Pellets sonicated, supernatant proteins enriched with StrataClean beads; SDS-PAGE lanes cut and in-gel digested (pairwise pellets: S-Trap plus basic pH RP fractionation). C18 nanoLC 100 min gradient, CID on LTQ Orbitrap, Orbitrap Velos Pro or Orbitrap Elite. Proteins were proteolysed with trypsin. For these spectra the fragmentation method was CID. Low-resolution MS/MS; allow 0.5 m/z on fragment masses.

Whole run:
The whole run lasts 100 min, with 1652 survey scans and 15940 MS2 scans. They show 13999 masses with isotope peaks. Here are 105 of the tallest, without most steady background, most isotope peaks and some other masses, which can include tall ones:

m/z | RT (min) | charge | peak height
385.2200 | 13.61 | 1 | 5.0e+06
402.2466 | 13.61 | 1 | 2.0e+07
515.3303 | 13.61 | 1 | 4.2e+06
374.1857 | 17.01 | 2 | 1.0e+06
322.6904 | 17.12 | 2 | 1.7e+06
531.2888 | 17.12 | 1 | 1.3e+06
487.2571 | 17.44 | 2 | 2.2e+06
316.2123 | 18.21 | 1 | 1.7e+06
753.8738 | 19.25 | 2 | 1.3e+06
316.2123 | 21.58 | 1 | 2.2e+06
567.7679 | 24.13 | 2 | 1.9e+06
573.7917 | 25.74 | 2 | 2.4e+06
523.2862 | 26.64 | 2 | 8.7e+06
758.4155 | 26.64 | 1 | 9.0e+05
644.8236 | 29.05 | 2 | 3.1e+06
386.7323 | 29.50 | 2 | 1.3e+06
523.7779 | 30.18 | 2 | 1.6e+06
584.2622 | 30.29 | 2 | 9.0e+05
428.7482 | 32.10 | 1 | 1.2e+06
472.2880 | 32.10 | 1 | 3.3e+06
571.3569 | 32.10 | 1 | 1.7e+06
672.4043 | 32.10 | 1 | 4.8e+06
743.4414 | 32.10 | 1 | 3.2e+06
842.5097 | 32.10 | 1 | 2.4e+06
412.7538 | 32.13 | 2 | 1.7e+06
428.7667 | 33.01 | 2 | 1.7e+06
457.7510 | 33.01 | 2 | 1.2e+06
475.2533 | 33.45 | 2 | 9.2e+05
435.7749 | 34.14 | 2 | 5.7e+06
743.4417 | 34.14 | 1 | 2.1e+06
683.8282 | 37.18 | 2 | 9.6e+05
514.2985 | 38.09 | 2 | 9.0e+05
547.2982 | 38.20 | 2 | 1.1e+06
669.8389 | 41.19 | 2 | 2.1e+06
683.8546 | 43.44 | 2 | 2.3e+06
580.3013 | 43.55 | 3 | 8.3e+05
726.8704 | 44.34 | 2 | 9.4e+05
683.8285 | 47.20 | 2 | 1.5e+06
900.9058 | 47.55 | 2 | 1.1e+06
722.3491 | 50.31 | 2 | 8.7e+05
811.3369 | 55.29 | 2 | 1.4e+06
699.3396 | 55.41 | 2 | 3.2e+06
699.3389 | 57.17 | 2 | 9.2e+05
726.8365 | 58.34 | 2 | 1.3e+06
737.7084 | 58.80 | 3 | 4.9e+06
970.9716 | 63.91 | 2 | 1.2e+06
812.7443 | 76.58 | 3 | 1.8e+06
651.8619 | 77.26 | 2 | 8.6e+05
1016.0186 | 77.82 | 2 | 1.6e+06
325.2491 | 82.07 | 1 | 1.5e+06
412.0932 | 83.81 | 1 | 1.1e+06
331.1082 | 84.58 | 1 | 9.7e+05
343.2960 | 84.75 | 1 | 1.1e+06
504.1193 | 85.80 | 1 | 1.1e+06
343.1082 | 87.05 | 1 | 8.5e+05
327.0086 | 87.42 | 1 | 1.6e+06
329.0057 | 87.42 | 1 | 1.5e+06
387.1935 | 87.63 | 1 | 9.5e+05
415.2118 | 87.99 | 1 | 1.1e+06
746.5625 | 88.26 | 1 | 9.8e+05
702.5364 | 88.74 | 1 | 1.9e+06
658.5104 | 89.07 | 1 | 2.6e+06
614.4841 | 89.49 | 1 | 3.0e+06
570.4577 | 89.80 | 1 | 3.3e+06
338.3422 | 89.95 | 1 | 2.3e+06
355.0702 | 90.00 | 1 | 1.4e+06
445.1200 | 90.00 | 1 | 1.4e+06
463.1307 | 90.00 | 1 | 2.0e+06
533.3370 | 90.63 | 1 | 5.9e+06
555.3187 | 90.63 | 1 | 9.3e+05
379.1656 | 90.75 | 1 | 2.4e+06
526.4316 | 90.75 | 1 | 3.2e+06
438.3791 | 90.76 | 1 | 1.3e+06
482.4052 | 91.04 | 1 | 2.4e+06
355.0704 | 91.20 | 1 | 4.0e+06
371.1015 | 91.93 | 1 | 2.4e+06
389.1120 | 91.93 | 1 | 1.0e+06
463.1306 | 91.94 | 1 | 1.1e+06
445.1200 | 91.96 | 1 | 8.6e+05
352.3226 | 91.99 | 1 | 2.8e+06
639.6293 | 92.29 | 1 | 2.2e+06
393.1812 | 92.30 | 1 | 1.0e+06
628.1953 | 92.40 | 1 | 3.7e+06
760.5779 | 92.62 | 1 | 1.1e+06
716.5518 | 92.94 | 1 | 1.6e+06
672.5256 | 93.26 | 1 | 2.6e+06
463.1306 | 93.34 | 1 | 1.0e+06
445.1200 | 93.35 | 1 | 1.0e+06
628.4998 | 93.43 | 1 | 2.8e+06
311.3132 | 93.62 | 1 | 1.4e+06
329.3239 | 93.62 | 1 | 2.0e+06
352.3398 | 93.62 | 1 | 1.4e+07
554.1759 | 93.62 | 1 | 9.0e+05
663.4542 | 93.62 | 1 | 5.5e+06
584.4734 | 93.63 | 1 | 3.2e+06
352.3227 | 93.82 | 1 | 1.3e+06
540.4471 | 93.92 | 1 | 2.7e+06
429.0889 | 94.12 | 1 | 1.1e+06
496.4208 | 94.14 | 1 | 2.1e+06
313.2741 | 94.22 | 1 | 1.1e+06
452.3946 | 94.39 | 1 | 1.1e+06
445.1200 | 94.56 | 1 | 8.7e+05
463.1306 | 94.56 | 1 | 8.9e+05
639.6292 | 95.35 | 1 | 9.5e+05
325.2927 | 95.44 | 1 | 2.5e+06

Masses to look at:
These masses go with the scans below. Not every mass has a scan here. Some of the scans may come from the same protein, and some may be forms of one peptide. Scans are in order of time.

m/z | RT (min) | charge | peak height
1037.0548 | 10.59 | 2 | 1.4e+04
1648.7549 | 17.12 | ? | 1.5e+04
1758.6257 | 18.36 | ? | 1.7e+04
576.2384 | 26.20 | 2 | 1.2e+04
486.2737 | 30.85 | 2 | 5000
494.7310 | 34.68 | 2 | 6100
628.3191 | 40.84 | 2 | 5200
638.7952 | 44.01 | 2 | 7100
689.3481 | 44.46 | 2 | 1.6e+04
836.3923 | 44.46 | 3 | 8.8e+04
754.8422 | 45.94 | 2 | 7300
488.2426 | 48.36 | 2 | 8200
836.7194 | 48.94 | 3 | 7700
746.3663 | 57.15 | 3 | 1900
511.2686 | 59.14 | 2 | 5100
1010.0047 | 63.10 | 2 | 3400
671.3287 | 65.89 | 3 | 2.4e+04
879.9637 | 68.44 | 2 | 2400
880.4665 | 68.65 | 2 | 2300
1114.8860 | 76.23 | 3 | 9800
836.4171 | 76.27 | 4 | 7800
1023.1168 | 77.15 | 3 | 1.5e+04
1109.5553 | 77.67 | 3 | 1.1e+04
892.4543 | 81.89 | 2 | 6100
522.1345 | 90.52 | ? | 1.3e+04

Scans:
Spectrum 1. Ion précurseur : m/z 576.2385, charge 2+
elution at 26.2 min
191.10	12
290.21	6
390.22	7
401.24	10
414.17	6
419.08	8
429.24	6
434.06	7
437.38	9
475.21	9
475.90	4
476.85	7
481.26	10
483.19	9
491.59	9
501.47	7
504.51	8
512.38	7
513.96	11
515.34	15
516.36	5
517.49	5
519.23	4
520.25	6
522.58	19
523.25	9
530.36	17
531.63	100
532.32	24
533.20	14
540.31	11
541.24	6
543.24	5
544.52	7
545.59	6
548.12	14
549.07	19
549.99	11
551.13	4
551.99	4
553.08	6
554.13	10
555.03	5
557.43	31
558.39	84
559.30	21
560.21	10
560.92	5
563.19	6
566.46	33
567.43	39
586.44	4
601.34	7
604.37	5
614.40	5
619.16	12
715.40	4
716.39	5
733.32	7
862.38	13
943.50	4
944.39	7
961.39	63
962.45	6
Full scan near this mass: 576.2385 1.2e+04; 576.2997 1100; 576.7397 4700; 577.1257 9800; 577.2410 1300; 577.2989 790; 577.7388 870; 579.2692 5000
Assignment: ESSDEANEVTA, 99%
Identified fragments: 191.10 y2+ | 290.21 y3+ | 533.20 y5+ | 604.37 y6+ | 419.08 b4+ | 548.12 b5+ | 619.16 b6+ | 862.38 b8+ | 961.39 b9+ | 601.34 b6-H2O+ | 944.39 b9-NH3+ | 401.24 y4-H2O+ or b4-H2O+ | 567.43 precursor-H2O++ | 962.45 b9+ M+1

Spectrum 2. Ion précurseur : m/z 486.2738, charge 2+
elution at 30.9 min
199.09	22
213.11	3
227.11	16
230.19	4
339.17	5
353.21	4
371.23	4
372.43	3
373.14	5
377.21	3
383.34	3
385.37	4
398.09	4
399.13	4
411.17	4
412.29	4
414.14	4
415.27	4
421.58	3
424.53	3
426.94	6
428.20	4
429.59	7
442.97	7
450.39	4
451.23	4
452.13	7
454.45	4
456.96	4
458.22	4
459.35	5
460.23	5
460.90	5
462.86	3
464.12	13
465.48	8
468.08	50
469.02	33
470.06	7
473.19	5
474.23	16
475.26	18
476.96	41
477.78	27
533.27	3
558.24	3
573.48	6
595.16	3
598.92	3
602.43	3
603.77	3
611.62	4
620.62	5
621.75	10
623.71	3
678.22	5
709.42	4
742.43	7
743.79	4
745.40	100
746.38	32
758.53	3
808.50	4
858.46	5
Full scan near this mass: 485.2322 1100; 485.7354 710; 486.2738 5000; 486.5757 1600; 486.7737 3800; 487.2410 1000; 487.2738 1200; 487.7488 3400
Assignment: IIGDVTPEK, 95%
Identified fragments: 474.23 y4+ | 745.40 y7+ | 858.46 y8+ | 227.11 b2+ | 399.13 b4+ | 199.09 a2+ | 476.96 precursor-H2O++ | 746.38 y7+ M+1

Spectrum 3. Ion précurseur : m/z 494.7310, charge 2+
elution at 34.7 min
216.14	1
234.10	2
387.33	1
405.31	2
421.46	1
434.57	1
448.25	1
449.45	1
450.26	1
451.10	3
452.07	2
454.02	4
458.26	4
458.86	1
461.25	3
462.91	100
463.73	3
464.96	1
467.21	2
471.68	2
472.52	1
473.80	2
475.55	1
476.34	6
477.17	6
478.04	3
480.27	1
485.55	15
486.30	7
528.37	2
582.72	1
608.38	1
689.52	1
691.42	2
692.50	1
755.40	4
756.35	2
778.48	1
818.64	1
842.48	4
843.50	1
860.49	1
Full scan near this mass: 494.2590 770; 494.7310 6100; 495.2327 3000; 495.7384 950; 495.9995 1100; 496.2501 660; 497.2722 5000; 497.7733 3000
Assignment: no reliable match

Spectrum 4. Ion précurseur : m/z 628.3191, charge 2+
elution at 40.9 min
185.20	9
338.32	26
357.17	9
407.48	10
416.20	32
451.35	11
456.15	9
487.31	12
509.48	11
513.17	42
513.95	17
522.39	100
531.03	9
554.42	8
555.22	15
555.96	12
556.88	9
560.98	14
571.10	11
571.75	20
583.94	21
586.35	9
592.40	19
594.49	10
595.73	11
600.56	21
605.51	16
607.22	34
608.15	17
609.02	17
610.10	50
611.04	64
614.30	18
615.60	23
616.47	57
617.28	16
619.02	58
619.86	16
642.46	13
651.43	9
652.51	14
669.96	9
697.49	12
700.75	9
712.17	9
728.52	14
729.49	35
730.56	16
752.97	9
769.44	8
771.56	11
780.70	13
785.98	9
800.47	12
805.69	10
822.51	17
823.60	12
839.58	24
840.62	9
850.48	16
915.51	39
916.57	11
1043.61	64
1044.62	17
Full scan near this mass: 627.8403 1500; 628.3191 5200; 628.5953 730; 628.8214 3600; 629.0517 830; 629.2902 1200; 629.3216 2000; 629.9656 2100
Assignment: IVQDADYIYR, 99%
Identified fragments: 338.32 y2+ | 451.35 y3+ | 614.30 y4+ | 729.49 y5+ | 800.47 y6+ | 915.51 y7+ | 1043.61 y8+ | 522.39 y8++ | 642.46 b6+ | 185.20 a2+ | 619.02 precursor-H2O++ | 730.56 y5+ M+1 | 916.57 y7+ M+1 | 1044.62 y8+ M+1

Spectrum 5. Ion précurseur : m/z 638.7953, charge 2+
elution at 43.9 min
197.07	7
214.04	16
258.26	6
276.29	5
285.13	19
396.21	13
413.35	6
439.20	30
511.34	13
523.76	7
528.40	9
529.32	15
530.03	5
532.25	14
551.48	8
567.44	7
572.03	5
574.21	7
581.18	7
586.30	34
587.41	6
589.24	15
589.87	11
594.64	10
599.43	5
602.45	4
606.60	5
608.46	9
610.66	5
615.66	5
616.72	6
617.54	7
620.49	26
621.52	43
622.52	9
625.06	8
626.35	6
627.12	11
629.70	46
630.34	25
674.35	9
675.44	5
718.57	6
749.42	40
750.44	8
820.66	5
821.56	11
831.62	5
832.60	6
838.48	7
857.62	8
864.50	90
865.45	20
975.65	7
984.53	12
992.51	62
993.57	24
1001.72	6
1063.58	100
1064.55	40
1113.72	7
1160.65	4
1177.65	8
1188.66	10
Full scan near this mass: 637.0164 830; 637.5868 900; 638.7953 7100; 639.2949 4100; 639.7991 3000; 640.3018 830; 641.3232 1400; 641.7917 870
Assignment: VNAQDYFYEK, 99%
Identified fragments: 276.29 y2+ | 439.20 y3+ | 586.30 y4+ | 749.42 y5+ | 864.50 y6+ | 992.51 y7+ | 1063.58 y8+ | 532.25 y8++ | 1177.65 y9+ | 589.24 y9++ | 214.04 b2+ | 285.13 b3+ | 413.35 b4+ | 528.40 b5+ | 838.48 b7+ | 258.26 y2-H2O+ | 1160.65 y9-NH3+ | 197.07 b2-NH3+ | 396.21 b4-NH3+ | 511.34 b5-NH3+ | 674.35 b6-NH3+ | 984.53 b8-NH3+ | 629.70 precursor-H2O++ | 587.41 y4+ M+1 | 675.44 b6-NH3+ M+1 | 750.44 y5+ M+1 | 865.45 y6+ M+1 | 993.57 y7+ M+1 | 1064.55 y8+ M+1

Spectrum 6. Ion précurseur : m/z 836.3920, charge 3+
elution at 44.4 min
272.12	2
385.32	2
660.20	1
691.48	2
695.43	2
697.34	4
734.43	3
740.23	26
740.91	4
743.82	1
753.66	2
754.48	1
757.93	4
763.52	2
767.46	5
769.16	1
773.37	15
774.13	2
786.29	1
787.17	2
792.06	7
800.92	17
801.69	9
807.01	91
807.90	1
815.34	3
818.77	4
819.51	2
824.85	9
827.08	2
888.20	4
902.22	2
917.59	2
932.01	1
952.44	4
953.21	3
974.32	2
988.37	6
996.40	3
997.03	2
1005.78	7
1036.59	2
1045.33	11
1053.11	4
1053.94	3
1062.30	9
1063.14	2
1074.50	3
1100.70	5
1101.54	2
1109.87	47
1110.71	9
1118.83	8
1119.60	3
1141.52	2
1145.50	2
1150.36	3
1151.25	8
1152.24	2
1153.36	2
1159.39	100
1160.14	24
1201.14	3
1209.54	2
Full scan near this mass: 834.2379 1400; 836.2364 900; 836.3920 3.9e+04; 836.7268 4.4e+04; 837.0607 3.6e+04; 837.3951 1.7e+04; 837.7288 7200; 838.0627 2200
Assignment: TGILIEDENDKKESSDEANEVTA, 99%
Identified fragments: 818.77 y15++ | 1062.30 y19++ | 1118.83 y20++ | 888.20 b16++ | 952.44 b17++ | 1045.33 b19++ | 1109.87 b20++ | 1159.39 b21++ | 773.37 b21+++ | 807.01 b22+++ | 996.40 y18-H2O++ | 1053.11 y19-H2O++ | 800.92 b22-H2O+++ | 740.23 b20+++ or y20-H2O+++

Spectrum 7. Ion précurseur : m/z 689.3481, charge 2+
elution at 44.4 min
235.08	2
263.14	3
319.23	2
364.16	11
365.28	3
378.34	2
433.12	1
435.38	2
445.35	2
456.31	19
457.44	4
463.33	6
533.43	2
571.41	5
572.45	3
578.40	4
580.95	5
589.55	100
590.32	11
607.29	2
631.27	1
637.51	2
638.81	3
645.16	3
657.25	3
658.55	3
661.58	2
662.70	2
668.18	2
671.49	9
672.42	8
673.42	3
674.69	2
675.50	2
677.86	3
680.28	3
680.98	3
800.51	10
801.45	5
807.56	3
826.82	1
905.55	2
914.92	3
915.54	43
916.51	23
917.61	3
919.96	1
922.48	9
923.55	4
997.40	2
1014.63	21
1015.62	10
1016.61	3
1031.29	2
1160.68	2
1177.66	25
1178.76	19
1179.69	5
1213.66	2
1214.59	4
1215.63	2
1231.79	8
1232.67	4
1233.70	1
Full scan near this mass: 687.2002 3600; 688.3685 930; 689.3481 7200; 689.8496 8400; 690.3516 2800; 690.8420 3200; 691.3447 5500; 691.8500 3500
Assignment: TVYVDNDDPLVK, 99%
Identified fragments: 456.31 y4+ | 571.41 y5+ | 800.51 y7+ | 915.54 y8+ | 1014.63 y9+ | 1177.66 y10+ | 589.55 y10++ | 364.16 b3+ | 463.33 b4+ | 578.40 b5+ | 807.56 b7+ | 922.48 b8+ | 1231.79 b11+ | 445.35 b4-H2O+ | 675.50 b6-NH3+ | 1213.66 b11-H2O+ | 1214.59 b11-NH3+ | 435.38 a4+ | 365.28 b3+ M+1 | 457.44 y4+ M+1 | 801.45 y7+ M+1 | 916.51 y8+ M+1 | 923.55 b8+ M+1 | 1015.62 y9+ M+1 | 1178.76 y10+ M+1 | 1215.63 b11-NH3+ M+1 | 1232.67 b11+ M+1

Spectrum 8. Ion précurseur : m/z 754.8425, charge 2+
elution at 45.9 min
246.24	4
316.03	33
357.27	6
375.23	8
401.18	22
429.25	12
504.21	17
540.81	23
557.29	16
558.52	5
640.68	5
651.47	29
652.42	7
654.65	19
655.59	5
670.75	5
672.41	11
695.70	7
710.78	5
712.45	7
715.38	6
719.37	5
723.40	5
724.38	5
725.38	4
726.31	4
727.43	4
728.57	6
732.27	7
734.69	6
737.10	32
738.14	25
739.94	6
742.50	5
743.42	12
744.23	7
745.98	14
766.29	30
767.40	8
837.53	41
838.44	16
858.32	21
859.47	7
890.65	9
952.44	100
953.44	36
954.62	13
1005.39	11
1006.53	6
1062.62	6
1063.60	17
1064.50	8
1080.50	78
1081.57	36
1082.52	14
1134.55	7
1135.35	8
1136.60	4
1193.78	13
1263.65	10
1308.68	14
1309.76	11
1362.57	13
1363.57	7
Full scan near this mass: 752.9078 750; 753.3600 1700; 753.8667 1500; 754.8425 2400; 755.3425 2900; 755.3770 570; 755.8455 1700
Assignment: AEDIQDADFEEVK, 99%
Identified fragments: 246.24 y2+ | 375.23 y3+ | 504.21 y4+ | 651.47 y5+ | 766.29 y6+ | 837.53 y7+ | 952.44 y8+ | 1080.50 y9+ | 540.81 y9++ | 1193.78 y10+ | 1308.68 y11+ | 719.37 y12++ | 316.03 b3+ | 429.25 b4+ | 557.29 b5+ | 672.41 b6+ | 743.42 b7+ | 858.32 b8+ | 1005.39 b9+ | 1134.55 b10+ | 1263.65 b11+ | 1362.57 b12+ | 357.27 y3-H2O+ | 1062.62 y9-H2O+ | 1063.60 y9-NH3+ | 401.18 a4+ | 715.38 a7+ | 745.98 precursor-H2O++ | 652.42 y5+ M+1 | 744.23 b7+ M+1 | 767.40 y6+ M+1 | 838.44 y7+ M+1 | 859.47 b8+ M+1 | 953.44 y8+ M+1 | 1006.53 b9+ M+1 | 1064.50 y9-NH3+ M+1 | 1081.57 y9+ M+1 | 1309.76 y11+ M+1 | 1363.57 b12+ M+1

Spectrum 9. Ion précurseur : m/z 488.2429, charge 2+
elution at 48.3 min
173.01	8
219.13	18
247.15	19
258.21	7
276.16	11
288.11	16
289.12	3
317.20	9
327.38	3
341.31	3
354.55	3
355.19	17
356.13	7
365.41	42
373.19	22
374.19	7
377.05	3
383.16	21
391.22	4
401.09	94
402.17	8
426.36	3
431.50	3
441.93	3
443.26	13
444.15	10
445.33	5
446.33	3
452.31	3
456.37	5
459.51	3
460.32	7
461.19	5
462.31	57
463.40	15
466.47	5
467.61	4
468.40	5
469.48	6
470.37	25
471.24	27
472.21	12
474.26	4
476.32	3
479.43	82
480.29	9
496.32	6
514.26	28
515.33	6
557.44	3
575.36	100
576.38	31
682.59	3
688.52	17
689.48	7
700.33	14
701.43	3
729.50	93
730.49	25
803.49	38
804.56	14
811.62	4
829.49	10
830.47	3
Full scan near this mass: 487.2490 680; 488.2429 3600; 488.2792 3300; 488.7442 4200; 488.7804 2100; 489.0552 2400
Assignment: GDDILWEK, 99%
Identified fragments: 276.16 y2+ | 462.31 y3+ | 575.36 y4+ | 688.52 y5+ | 803.49 y6+ | 173.01 b2+ | 288.11 b3+ | 401.09 b4+ | 514.26 b5+ | 700.33 b6+ | 829.49 b7+ | 258.21 y2-H2O+ | 383.16 b4-H2O+ | 496.32 b5-H2O+ | 373.19 a4+ | 479.43 precursor-H2O++ | 402.17 b4+ M+1 | 463.40 y3+ M+1 | 515.33 b5+ M+1 | 576.38 y4+ M+1 | 689.48 y5+ M+1 | 701.43 b6+ M+1 | 804.56 y6+ M+1 | 830.47 b7+ M+1

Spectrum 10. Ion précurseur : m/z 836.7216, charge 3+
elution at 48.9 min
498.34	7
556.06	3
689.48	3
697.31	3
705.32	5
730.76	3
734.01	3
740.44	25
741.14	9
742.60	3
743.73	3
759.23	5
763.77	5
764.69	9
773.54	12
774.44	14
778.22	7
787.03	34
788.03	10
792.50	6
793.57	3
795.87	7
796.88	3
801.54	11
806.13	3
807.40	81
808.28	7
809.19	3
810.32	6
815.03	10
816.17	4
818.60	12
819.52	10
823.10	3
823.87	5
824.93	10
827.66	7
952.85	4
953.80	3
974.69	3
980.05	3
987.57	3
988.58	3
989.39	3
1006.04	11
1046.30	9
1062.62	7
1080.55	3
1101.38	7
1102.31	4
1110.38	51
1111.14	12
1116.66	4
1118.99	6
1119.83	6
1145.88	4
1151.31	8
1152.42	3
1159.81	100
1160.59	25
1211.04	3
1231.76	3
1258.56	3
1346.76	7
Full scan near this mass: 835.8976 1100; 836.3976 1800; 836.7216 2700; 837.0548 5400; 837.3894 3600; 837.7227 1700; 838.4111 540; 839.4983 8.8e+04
Against scan 6, this peptide measures about 0.99 Da heavier. The peaks in common include scan 6's b17++, b21++, b21+++, b22+++, y19++ and y20++.
Assignment: TGILIEDEN[Deamidated]DKKESSDEANEVTA, 65% / TGILIEDENDKKESSDEAN[Deamidated]EVTA, 20% / other, 15%
Too few site-determining ions to place the modification firmly.
Identified fragments, taking the likeliest candidate: 1151.31 y11+ | 1006.04 y18++ | 1062.62 y19++ | 1118.99 y20++ | 498.34 b5+ | 1101.38 b10+ | 787.03 b14++ | 952.85 b17++ | 1110.38 b20++ | 1159.81 b21++ | 773.54 b21+++ | 807.40 b22+++ | 740.44 b20+++ or y20-H2O+++ | 1102.31 b10+ M+1 | 1152.42 y11+ M+1

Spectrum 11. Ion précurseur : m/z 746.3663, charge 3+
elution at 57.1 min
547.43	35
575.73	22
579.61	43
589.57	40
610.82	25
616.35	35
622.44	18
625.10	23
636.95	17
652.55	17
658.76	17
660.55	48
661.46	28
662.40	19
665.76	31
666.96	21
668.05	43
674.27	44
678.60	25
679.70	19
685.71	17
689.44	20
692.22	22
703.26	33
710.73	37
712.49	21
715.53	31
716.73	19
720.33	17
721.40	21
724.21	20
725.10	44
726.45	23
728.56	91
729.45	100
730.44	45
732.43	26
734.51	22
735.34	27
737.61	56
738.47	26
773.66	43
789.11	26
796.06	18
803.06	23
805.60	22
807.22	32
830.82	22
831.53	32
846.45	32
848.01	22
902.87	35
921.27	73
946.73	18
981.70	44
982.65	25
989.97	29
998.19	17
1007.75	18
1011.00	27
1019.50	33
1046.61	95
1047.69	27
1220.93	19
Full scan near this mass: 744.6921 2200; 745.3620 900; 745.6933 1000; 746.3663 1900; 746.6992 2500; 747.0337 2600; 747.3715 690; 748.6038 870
Assignment: EAPVYEDQQTSSEILETGIK, 90%
Identified fragments: 547.43 y5+ | 660.55 y6+ | 773.66 y7+ | 902.87 y8+ | 589.57 y11++ | 921.27 y16++ | 1019.50 y18++ | 689.44 b6+ | 625.10 b11++

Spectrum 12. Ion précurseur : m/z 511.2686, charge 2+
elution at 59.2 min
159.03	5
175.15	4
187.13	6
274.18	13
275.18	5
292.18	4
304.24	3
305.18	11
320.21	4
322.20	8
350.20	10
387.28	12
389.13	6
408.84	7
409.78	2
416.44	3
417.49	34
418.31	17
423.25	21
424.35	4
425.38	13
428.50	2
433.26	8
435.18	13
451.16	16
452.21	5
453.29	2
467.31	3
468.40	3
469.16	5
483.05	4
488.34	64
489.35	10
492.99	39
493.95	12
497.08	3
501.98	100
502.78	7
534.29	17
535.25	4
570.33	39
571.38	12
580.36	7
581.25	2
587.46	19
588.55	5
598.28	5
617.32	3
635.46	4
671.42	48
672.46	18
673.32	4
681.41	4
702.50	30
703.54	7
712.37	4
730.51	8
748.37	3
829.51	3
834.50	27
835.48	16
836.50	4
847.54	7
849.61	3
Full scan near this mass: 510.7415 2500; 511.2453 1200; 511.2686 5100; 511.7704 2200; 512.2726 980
Assignment: EGSLFEAIR, 40% / other, 60%
Identified fragments: 175.15 y1+ | 488.34 y4+ | 635.46 y5+ | 835.48 y7+ | 187.13 b2+ | 274.18 b3+ | 387.28 b4+ | 534.29 b5+ | 847.54 b8+ | 617.32 y5-H2O+ | 730.51 y6-H2O+ | 829.51 b8-H2O+ | 159.03 a2+ | 501.98 precursor-H2O++ | 489.35 y4+ M+1 | 535.25 b5+ M+1 | 836.50 y7+ M+1

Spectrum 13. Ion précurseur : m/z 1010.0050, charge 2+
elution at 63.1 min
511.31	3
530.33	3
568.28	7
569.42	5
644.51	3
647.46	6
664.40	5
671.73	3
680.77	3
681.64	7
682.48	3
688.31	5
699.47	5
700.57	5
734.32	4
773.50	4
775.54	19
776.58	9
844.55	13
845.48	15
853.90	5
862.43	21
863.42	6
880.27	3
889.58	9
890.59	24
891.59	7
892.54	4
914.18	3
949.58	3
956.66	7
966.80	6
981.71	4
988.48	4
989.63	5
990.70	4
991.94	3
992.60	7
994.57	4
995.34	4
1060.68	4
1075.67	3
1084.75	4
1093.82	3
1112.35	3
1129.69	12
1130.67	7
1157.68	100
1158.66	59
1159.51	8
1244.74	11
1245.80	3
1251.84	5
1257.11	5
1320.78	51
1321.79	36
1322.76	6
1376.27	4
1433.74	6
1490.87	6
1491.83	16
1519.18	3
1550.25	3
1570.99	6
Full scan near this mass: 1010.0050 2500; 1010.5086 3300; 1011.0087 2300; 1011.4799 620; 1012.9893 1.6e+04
Assignment: EIASQGIYPAVDPLDSTSR, 99%
Identified fragments: 775.54 y7+ | 890.59 y8+ | 989.63 y9+ | 1060.68 y10+ | 1157.68 y11+ | 1320.78 y12+ | 1433.74 y13+ | 1490.87 y14+ | 699.47 b7+ | 862.43 b8+ | 1129.69 b11+ | 1244.74 b12+ | 511.31 b5-H2O+ | 844.55 b8-H2O+ | 845.48 b8-NH3+ | 776.58 y7+ M+1 | 863.42 b8+ M+1 | 891.59 y8+ M+1 | 990.70 y9+ M+1 | 1130.67 b11+ M+1 | 1158.66 y11+ M+1 | 1245.80 b12+ M+1 | 1321.79 y12+ M+1

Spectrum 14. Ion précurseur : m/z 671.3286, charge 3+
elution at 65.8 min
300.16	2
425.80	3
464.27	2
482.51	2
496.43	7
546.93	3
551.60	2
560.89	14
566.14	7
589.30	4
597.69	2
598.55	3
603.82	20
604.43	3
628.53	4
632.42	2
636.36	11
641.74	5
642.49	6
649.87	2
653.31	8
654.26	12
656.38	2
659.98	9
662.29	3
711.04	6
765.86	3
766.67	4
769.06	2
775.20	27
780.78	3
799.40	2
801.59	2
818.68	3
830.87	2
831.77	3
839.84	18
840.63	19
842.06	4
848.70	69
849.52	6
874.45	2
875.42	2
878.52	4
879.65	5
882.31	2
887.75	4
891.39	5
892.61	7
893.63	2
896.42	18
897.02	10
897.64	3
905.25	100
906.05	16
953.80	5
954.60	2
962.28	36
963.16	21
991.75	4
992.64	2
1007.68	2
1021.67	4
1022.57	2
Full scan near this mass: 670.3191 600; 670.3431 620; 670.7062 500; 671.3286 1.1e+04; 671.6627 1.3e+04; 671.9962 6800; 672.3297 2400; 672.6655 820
Assignment: not identified

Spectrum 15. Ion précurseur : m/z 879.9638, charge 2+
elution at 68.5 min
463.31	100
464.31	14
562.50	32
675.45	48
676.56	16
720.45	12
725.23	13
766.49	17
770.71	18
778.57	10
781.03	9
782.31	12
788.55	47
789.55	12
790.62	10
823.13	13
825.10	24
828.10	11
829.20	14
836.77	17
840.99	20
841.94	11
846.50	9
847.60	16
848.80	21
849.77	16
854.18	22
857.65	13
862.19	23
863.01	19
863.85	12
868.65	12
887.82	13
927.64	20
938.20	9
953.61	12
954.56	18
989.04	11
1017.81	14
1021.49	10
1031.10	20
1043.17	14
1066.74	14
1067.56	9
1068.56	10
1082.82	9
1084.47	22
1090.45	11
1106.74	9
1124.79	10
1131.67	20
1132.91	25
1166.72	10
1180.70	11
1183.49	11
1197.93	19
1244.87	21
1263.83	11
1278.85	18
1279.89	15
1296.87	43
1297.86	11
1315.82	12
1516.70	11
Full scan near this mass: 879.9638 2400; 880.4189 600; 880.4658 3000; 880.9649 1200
Assignment: LNTADIDEVILVGGSSR, 99%
Identified fragments: 463.31 y5+ | 562.50 y6+ | 675.45 y7+ | 788.55 y8+ | 1131.67 y11+ | 1244.87 y12+ | 766.49 y15++ | 1084.47 b10+ | 1296.87 b12+ | 953.61 b9-H2O+ | 954.56 b9-NH3+ | 1066.74 b10-H2O+ | 1180.70 b11-NH3+ | 1278.85 b12-H2O+ | 464.31 y5+ M+1 | 676.56 y7+ M+1 | 789.55 y8+ M+1 | 1279.89 b12-H2O+ M+1 | 1297.86 b12+ M+1

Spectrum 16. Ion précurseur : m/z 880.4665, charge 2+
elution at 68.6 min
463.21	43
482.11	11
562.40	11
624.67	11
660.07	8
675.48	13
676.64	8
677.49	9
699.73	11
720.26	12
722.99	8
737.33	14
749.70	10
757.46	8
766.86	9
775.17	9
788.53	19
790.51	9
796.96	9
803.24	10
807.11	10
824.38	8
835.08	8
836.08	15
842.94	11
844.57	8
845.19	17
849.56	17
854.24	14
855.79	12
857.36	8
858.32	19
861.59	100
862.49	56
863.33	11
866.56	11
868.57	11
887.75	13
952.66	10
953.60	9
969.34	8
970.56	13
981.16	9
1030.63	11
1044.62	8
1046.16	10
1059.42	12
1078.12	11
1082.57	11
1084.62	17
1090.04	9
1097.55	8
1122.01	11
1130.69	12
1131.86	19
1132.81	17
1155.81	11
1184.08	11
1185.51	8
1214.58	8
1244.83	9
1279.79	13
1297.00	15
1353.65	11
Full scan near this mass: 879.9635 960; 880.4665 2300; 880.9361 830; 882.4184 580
Assignment: LNTADIDEVILVGGSSR as its M+1 isotope, 99%
Identified fragments: 463.21 y5+ | 562.40 y6+ | 675.48 y7+ | 788.53 y8+ | 887.75 y9+ | 1131.86 y11+ | 1244.83 y12+ | 1084.62 b10+ | 1353.65 b13+ | 757.46 y15-H2O++ | 1279.79 b12-NH3+ | 844.57 a8+ | 1132.81 y11+ M+1

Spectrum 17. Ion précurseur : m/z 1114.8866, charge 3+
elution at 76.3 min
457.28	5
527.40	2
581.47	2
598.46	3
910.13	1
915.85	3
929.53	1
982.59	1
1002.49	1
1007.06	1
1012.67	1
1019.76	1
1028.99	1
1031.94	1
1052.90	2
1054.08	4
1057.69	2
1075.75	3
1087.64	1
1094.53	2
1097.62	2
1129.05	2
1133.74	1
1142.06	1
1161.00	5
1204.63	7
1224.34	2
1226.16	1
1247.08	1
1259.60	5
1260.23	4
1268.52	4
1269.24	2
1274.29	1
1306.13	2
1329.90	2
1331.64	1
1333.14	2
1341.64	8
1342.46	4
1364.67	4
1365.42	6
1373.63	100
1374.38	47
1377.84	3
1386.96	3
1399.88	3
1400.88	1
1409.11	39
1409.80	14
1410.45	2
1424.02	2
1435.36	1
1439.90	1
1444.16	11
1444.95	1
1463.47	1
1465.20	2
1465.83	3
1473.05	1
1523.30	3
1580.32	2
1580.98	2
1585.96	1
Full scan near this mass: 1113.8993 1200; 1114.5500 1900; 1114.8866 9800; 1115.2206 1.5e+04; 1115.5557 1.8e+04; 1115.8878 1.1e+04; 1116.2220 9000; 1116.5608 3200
Assignment: ALNDLAPIQSGIM[Oxidation]TTVHAYTGDQMILDGPQR, 85% / other, 15%
Identified fragments: 457.28 y4+ | 1075.75 y19++ | 1161.00 y21++ | 1268.52 y23++ | 1373.63 y25++ | 915.85 y25+++ | 1409.11 y26++ | 598.46 b6+ | 1444.16 b27++ | 1399.88 y26-H2O++

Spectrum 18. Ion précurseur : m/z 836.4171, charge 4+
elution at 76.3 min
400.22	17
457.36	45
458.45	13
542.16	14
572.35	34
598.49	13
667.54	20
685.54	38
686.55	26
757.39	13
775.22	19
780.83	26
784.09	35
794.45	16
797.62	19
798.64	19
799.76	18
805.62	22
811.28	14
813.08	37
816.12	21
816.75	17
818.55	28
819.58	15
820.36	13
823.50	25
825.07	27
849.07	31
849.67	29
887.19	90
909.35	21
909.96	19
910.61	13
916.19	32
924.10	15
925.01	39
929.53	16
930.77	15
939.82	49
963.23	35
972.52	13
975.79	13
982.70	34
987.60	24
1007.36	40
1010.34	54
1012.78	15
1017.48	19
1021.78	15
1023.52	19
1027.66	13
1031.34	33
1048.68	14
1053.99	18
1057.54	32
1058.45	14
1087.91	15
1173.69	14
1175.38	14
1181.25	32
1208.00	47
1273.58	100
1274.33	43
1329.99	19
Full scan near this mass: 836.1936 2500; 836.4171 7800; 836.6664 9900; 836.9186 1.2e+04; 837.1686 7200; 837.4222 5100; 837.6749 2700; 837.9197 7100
Same neutral mass as scan 17, at another charge and at about the same time. Shared peaks include scan 17's b6+, y4+ and y25+++.
Assignment: ALNDLAPIQSGIM[Oxidation]TTVHAYTGDQMILDGPQR, 85% / other, 15%
Identified fragments: 400.22 y3+ | 457.36 y4+ | 572.35 y5+ | 685.54 y6+ | 798.64 y7+ | 929.53 y8+ | 1057.54 y9+ | 916.19 y25+++ | 939.82 y26+++ | 598.49 b6+ | 1023.52 b10+ | 1007.36 b19++ | 1208.00 b23++ | 1273.58 b24++ | 1329.99 b25++ | 1048.68 b20-H2O++ | 667.54 a7+ or y6-H2O+ | 458.45 y4+ M+1 | 1058.45 y9+ M+1

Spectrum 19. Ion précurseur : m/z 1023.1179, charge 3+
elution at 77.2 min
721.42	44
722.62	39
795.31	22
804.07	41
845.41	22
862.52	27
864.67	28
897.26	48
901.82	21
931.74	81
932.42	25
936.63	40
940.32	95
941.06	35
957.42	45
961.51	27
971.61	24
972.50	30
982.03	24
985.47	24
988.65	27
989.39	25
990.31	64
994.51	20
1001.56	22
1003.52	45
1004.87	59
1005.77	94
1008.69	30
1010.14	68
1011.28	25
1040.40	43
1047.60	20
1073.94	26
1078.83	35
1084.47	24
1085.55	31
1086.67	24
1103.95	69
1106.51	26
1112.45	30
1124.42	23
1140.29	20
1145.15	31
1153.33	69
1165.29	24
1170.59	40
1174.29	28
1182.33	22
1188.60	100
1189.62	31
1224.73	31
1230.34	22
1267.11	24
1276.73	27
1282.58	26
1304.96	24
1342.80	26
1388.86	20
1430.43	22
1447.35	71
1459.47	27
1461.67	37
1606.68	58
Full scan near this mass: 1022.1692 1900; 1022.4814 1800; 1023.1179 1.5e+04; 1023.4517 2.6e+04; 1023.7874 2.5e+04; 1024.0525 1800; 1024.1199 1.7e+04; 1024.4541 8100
Assignment: M[Oxidation]EDGNSLVQVVSWYDNENSYTSQMVR, 90%
Identified fragments: 721.42 y6+ | 971.61 y8+ | 1085.55 y9+ | 1606.68 y13+ | 804.07 y13++ | 897.26 y14++ | 940.32 y15++ | 1103.95 y18++ | 1153.33 y19++ | 1188.60 b11+ | 1461.67 b13+ | 1174.29 b20++ | 1224.73 b21++ | 1447.35 b25++ | 845.41 b8-NH3+ | 972.50 b9-H2O+ | 1170.59 b11-H2O+ | 990.31 y16++ or b9+ | 1086.67 y9+ M+1 | 1189.62 b11+ M+1

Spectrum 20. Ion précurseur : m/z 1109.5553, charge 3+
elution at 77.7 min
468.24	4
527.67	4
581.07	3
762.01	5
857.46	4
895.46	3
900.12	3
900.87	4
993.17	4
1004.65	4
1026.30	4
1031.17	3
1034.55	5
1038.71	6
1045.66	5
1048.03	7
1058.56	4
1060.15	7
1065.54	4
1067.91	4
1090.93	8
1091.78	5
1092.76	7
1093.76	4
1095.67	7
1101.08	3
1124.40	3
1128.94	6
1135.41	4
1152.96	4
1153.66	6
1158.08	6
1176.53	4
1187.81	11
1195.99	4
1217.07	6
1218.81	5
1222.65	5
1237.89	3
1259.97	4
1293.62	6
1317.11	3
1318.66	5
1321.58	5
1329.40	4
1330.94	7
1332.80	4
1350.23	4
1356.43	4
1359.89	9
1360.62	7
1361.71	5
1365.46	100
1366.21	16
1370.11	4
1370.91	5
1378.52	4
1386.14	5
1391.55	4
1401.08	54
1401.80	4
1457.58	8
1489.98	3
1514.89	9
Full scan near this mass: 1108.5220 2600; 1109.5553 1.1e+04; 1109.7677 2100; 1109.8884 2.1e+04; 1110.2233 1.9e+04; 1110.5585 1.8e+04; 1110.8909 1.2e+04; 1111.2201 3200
Assignment: ALNDLAPIQSGIMTTVHAYTGDQMILDGPQR, 99%
Identified fragments: 1365.46 y25++ | 1401.08 y26++ | 1514.89 y28++

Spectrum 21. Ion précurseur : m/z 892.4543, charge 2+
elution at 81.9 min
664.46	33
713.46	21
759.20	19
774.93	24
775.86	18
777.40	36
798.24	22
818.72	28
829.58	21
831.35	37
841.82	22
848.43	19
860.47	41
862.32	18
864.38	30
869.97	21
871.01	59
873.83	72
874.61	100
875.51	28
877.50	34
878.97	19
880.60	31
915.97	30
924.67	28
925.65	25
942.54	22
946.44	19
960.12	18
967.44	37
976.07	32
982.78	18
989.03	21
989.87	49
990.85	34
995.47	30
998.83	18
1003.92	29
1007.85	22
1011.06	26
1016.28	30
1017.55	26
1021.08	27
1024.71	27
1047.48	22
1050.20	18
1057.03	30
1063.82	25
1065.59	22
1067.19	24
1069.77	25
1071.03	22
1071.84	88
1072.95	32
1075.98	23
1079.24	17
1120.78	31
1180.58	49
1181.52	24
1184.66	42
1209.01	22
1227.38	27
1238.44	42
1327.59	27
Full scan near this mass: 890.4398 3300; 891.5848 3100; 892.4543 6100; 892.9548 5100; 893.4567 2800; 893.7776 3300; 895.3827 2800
Assignment: DGGAADILFFIDNIFR, 90%
Identified fragments: 664.46 y5+ | 777.40 y6+ | 924.67 y7+ | 1071.84 y8+ | 1184.66 y9+ | 713.46 b8+ | 860.47 b9+ | 1120.78 b11+ | 1072.95 y8+ M+1

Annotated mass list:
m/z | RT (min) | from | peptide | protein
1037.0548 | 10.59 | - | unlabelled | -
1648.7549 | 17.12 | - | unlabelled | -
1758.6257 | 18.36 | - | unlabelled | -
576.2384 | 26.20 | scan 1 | ESSDEANEVTA | Queuosine precursor transporter (A0A1M6FRA0)
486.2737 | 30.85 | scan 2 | IIGDVTPEK | guaA
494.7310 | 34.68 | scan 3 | unlabelled | -
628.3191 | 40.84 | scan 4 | IVQDADYIYR | guaA
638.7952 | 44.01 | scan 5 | VNAQDYFYEK | guaA
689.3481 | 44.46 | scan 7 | TVYVDNDDPLVK | Beta-galactosidase (A0A1M5YXQ5)
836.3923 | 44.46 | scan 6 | TGILIEDENDKKESSDEANEVTA | Queuosine precursor transporter (A0A1M6FRA0)
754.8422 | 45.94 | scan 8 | AEDIQDADFEEVK | dnaK
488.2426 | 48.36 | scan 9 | GDDILWEK | Beta-galactosidase (A0A1M5YXQ5)
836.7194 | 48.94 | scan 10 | TGILIEDEN[Deamidated]DKKESSDEANEVTA (site uncertain) | Queuosine precursor transporter (A0A1M6FRA0)
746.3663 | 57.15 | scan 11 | EAPVYEDQQTSSEILETGIK | atpD
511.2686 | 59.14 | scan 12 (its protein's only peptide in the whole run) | EGSLFEAIR (only a guess) | Phospholipase (A0A928BUH3), if the peptide is right (rests on one peptide)
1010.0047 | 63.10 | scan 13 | EIASQGIYPAVDPLDSTSR | atpD
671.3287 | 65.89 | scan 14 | unlabelled | -
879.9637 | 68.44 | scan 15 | LNTADIDEVILVGGSSR | dnaK
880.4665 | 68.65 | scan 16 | LNTADIDEVILVGGSSR as its M+1 isotope | dnaK
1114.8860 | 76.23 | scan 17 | ALNDLAPIQSGIM[Oxidation]TTVHAYTGDQMILDGPQR | gapA
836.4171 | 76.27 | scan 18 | ALNDLAPIQSGIM[Oxidation]TTVHAYTGDQMILDGPQR | gapA
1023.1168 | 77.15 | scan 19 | M[Oxidation]EDGNSLVQVVSWYDNENSYTSQMVR | gapA
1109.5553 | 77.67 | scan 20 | ALNDLAPIQSGIMTTVHAYTGDQMILDGPQR | gapA
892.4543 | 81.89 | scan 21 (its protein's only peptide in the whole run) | DGGAADILFFIDNIFR | atpD (rests on one peptide)
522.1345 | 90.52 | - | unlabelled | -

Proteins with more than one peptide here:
- Scans 1, 6 and 10: 2 peptides of Queuosine precursor transporter (SAMN02745229_03957, A0A1M6FRA0, Butyrivibrio fibrisolvens). These scans cover residues 224-246 of its 246 residues.
- Scans 2, 4 and 5: 3 peptides of GMP synthase [glutamine-hydrolyzing] (guaA, A0A1M6A0E2, Butyrivibrio fibrisolvens). These scans cover residues 283-292, 405-413 and 416-425 of its 518 residues.
- Scans 7 and 9: 2 peptides of Beta-galactosidase (SAMN02745229_01780, A0A1M5YXQ5, Butyrivibrio fibrisolvens). These scans cover residues 475-482 and 558-569 of its 844 residues.
- Scans 8, 15 and 16: 2 peptides of Chaperone protein DnaK (dnaK, A0A1M7LKU0, Xylanibacter ruminicola). These scans cover residues 322-338 and 626-638 of its 638 residues.
- Scans 11 and 13: 2 peptides of ATP synthase subunit beta (atpD, A0A1M6BYC6, Butyrivibrio fibrisolvens). These scans cover residues 116-135 and 329-347 of its 464 residues.
- Scans 17, 18, 19 and 20: 2 peptides of Glyceraldehyde-3-phosphate dehydrogenase (gapA, A0AA37MLS6, Xylanibacter ruminicola). These scans cover residues 168-198 and 307-332 of its 341 residues.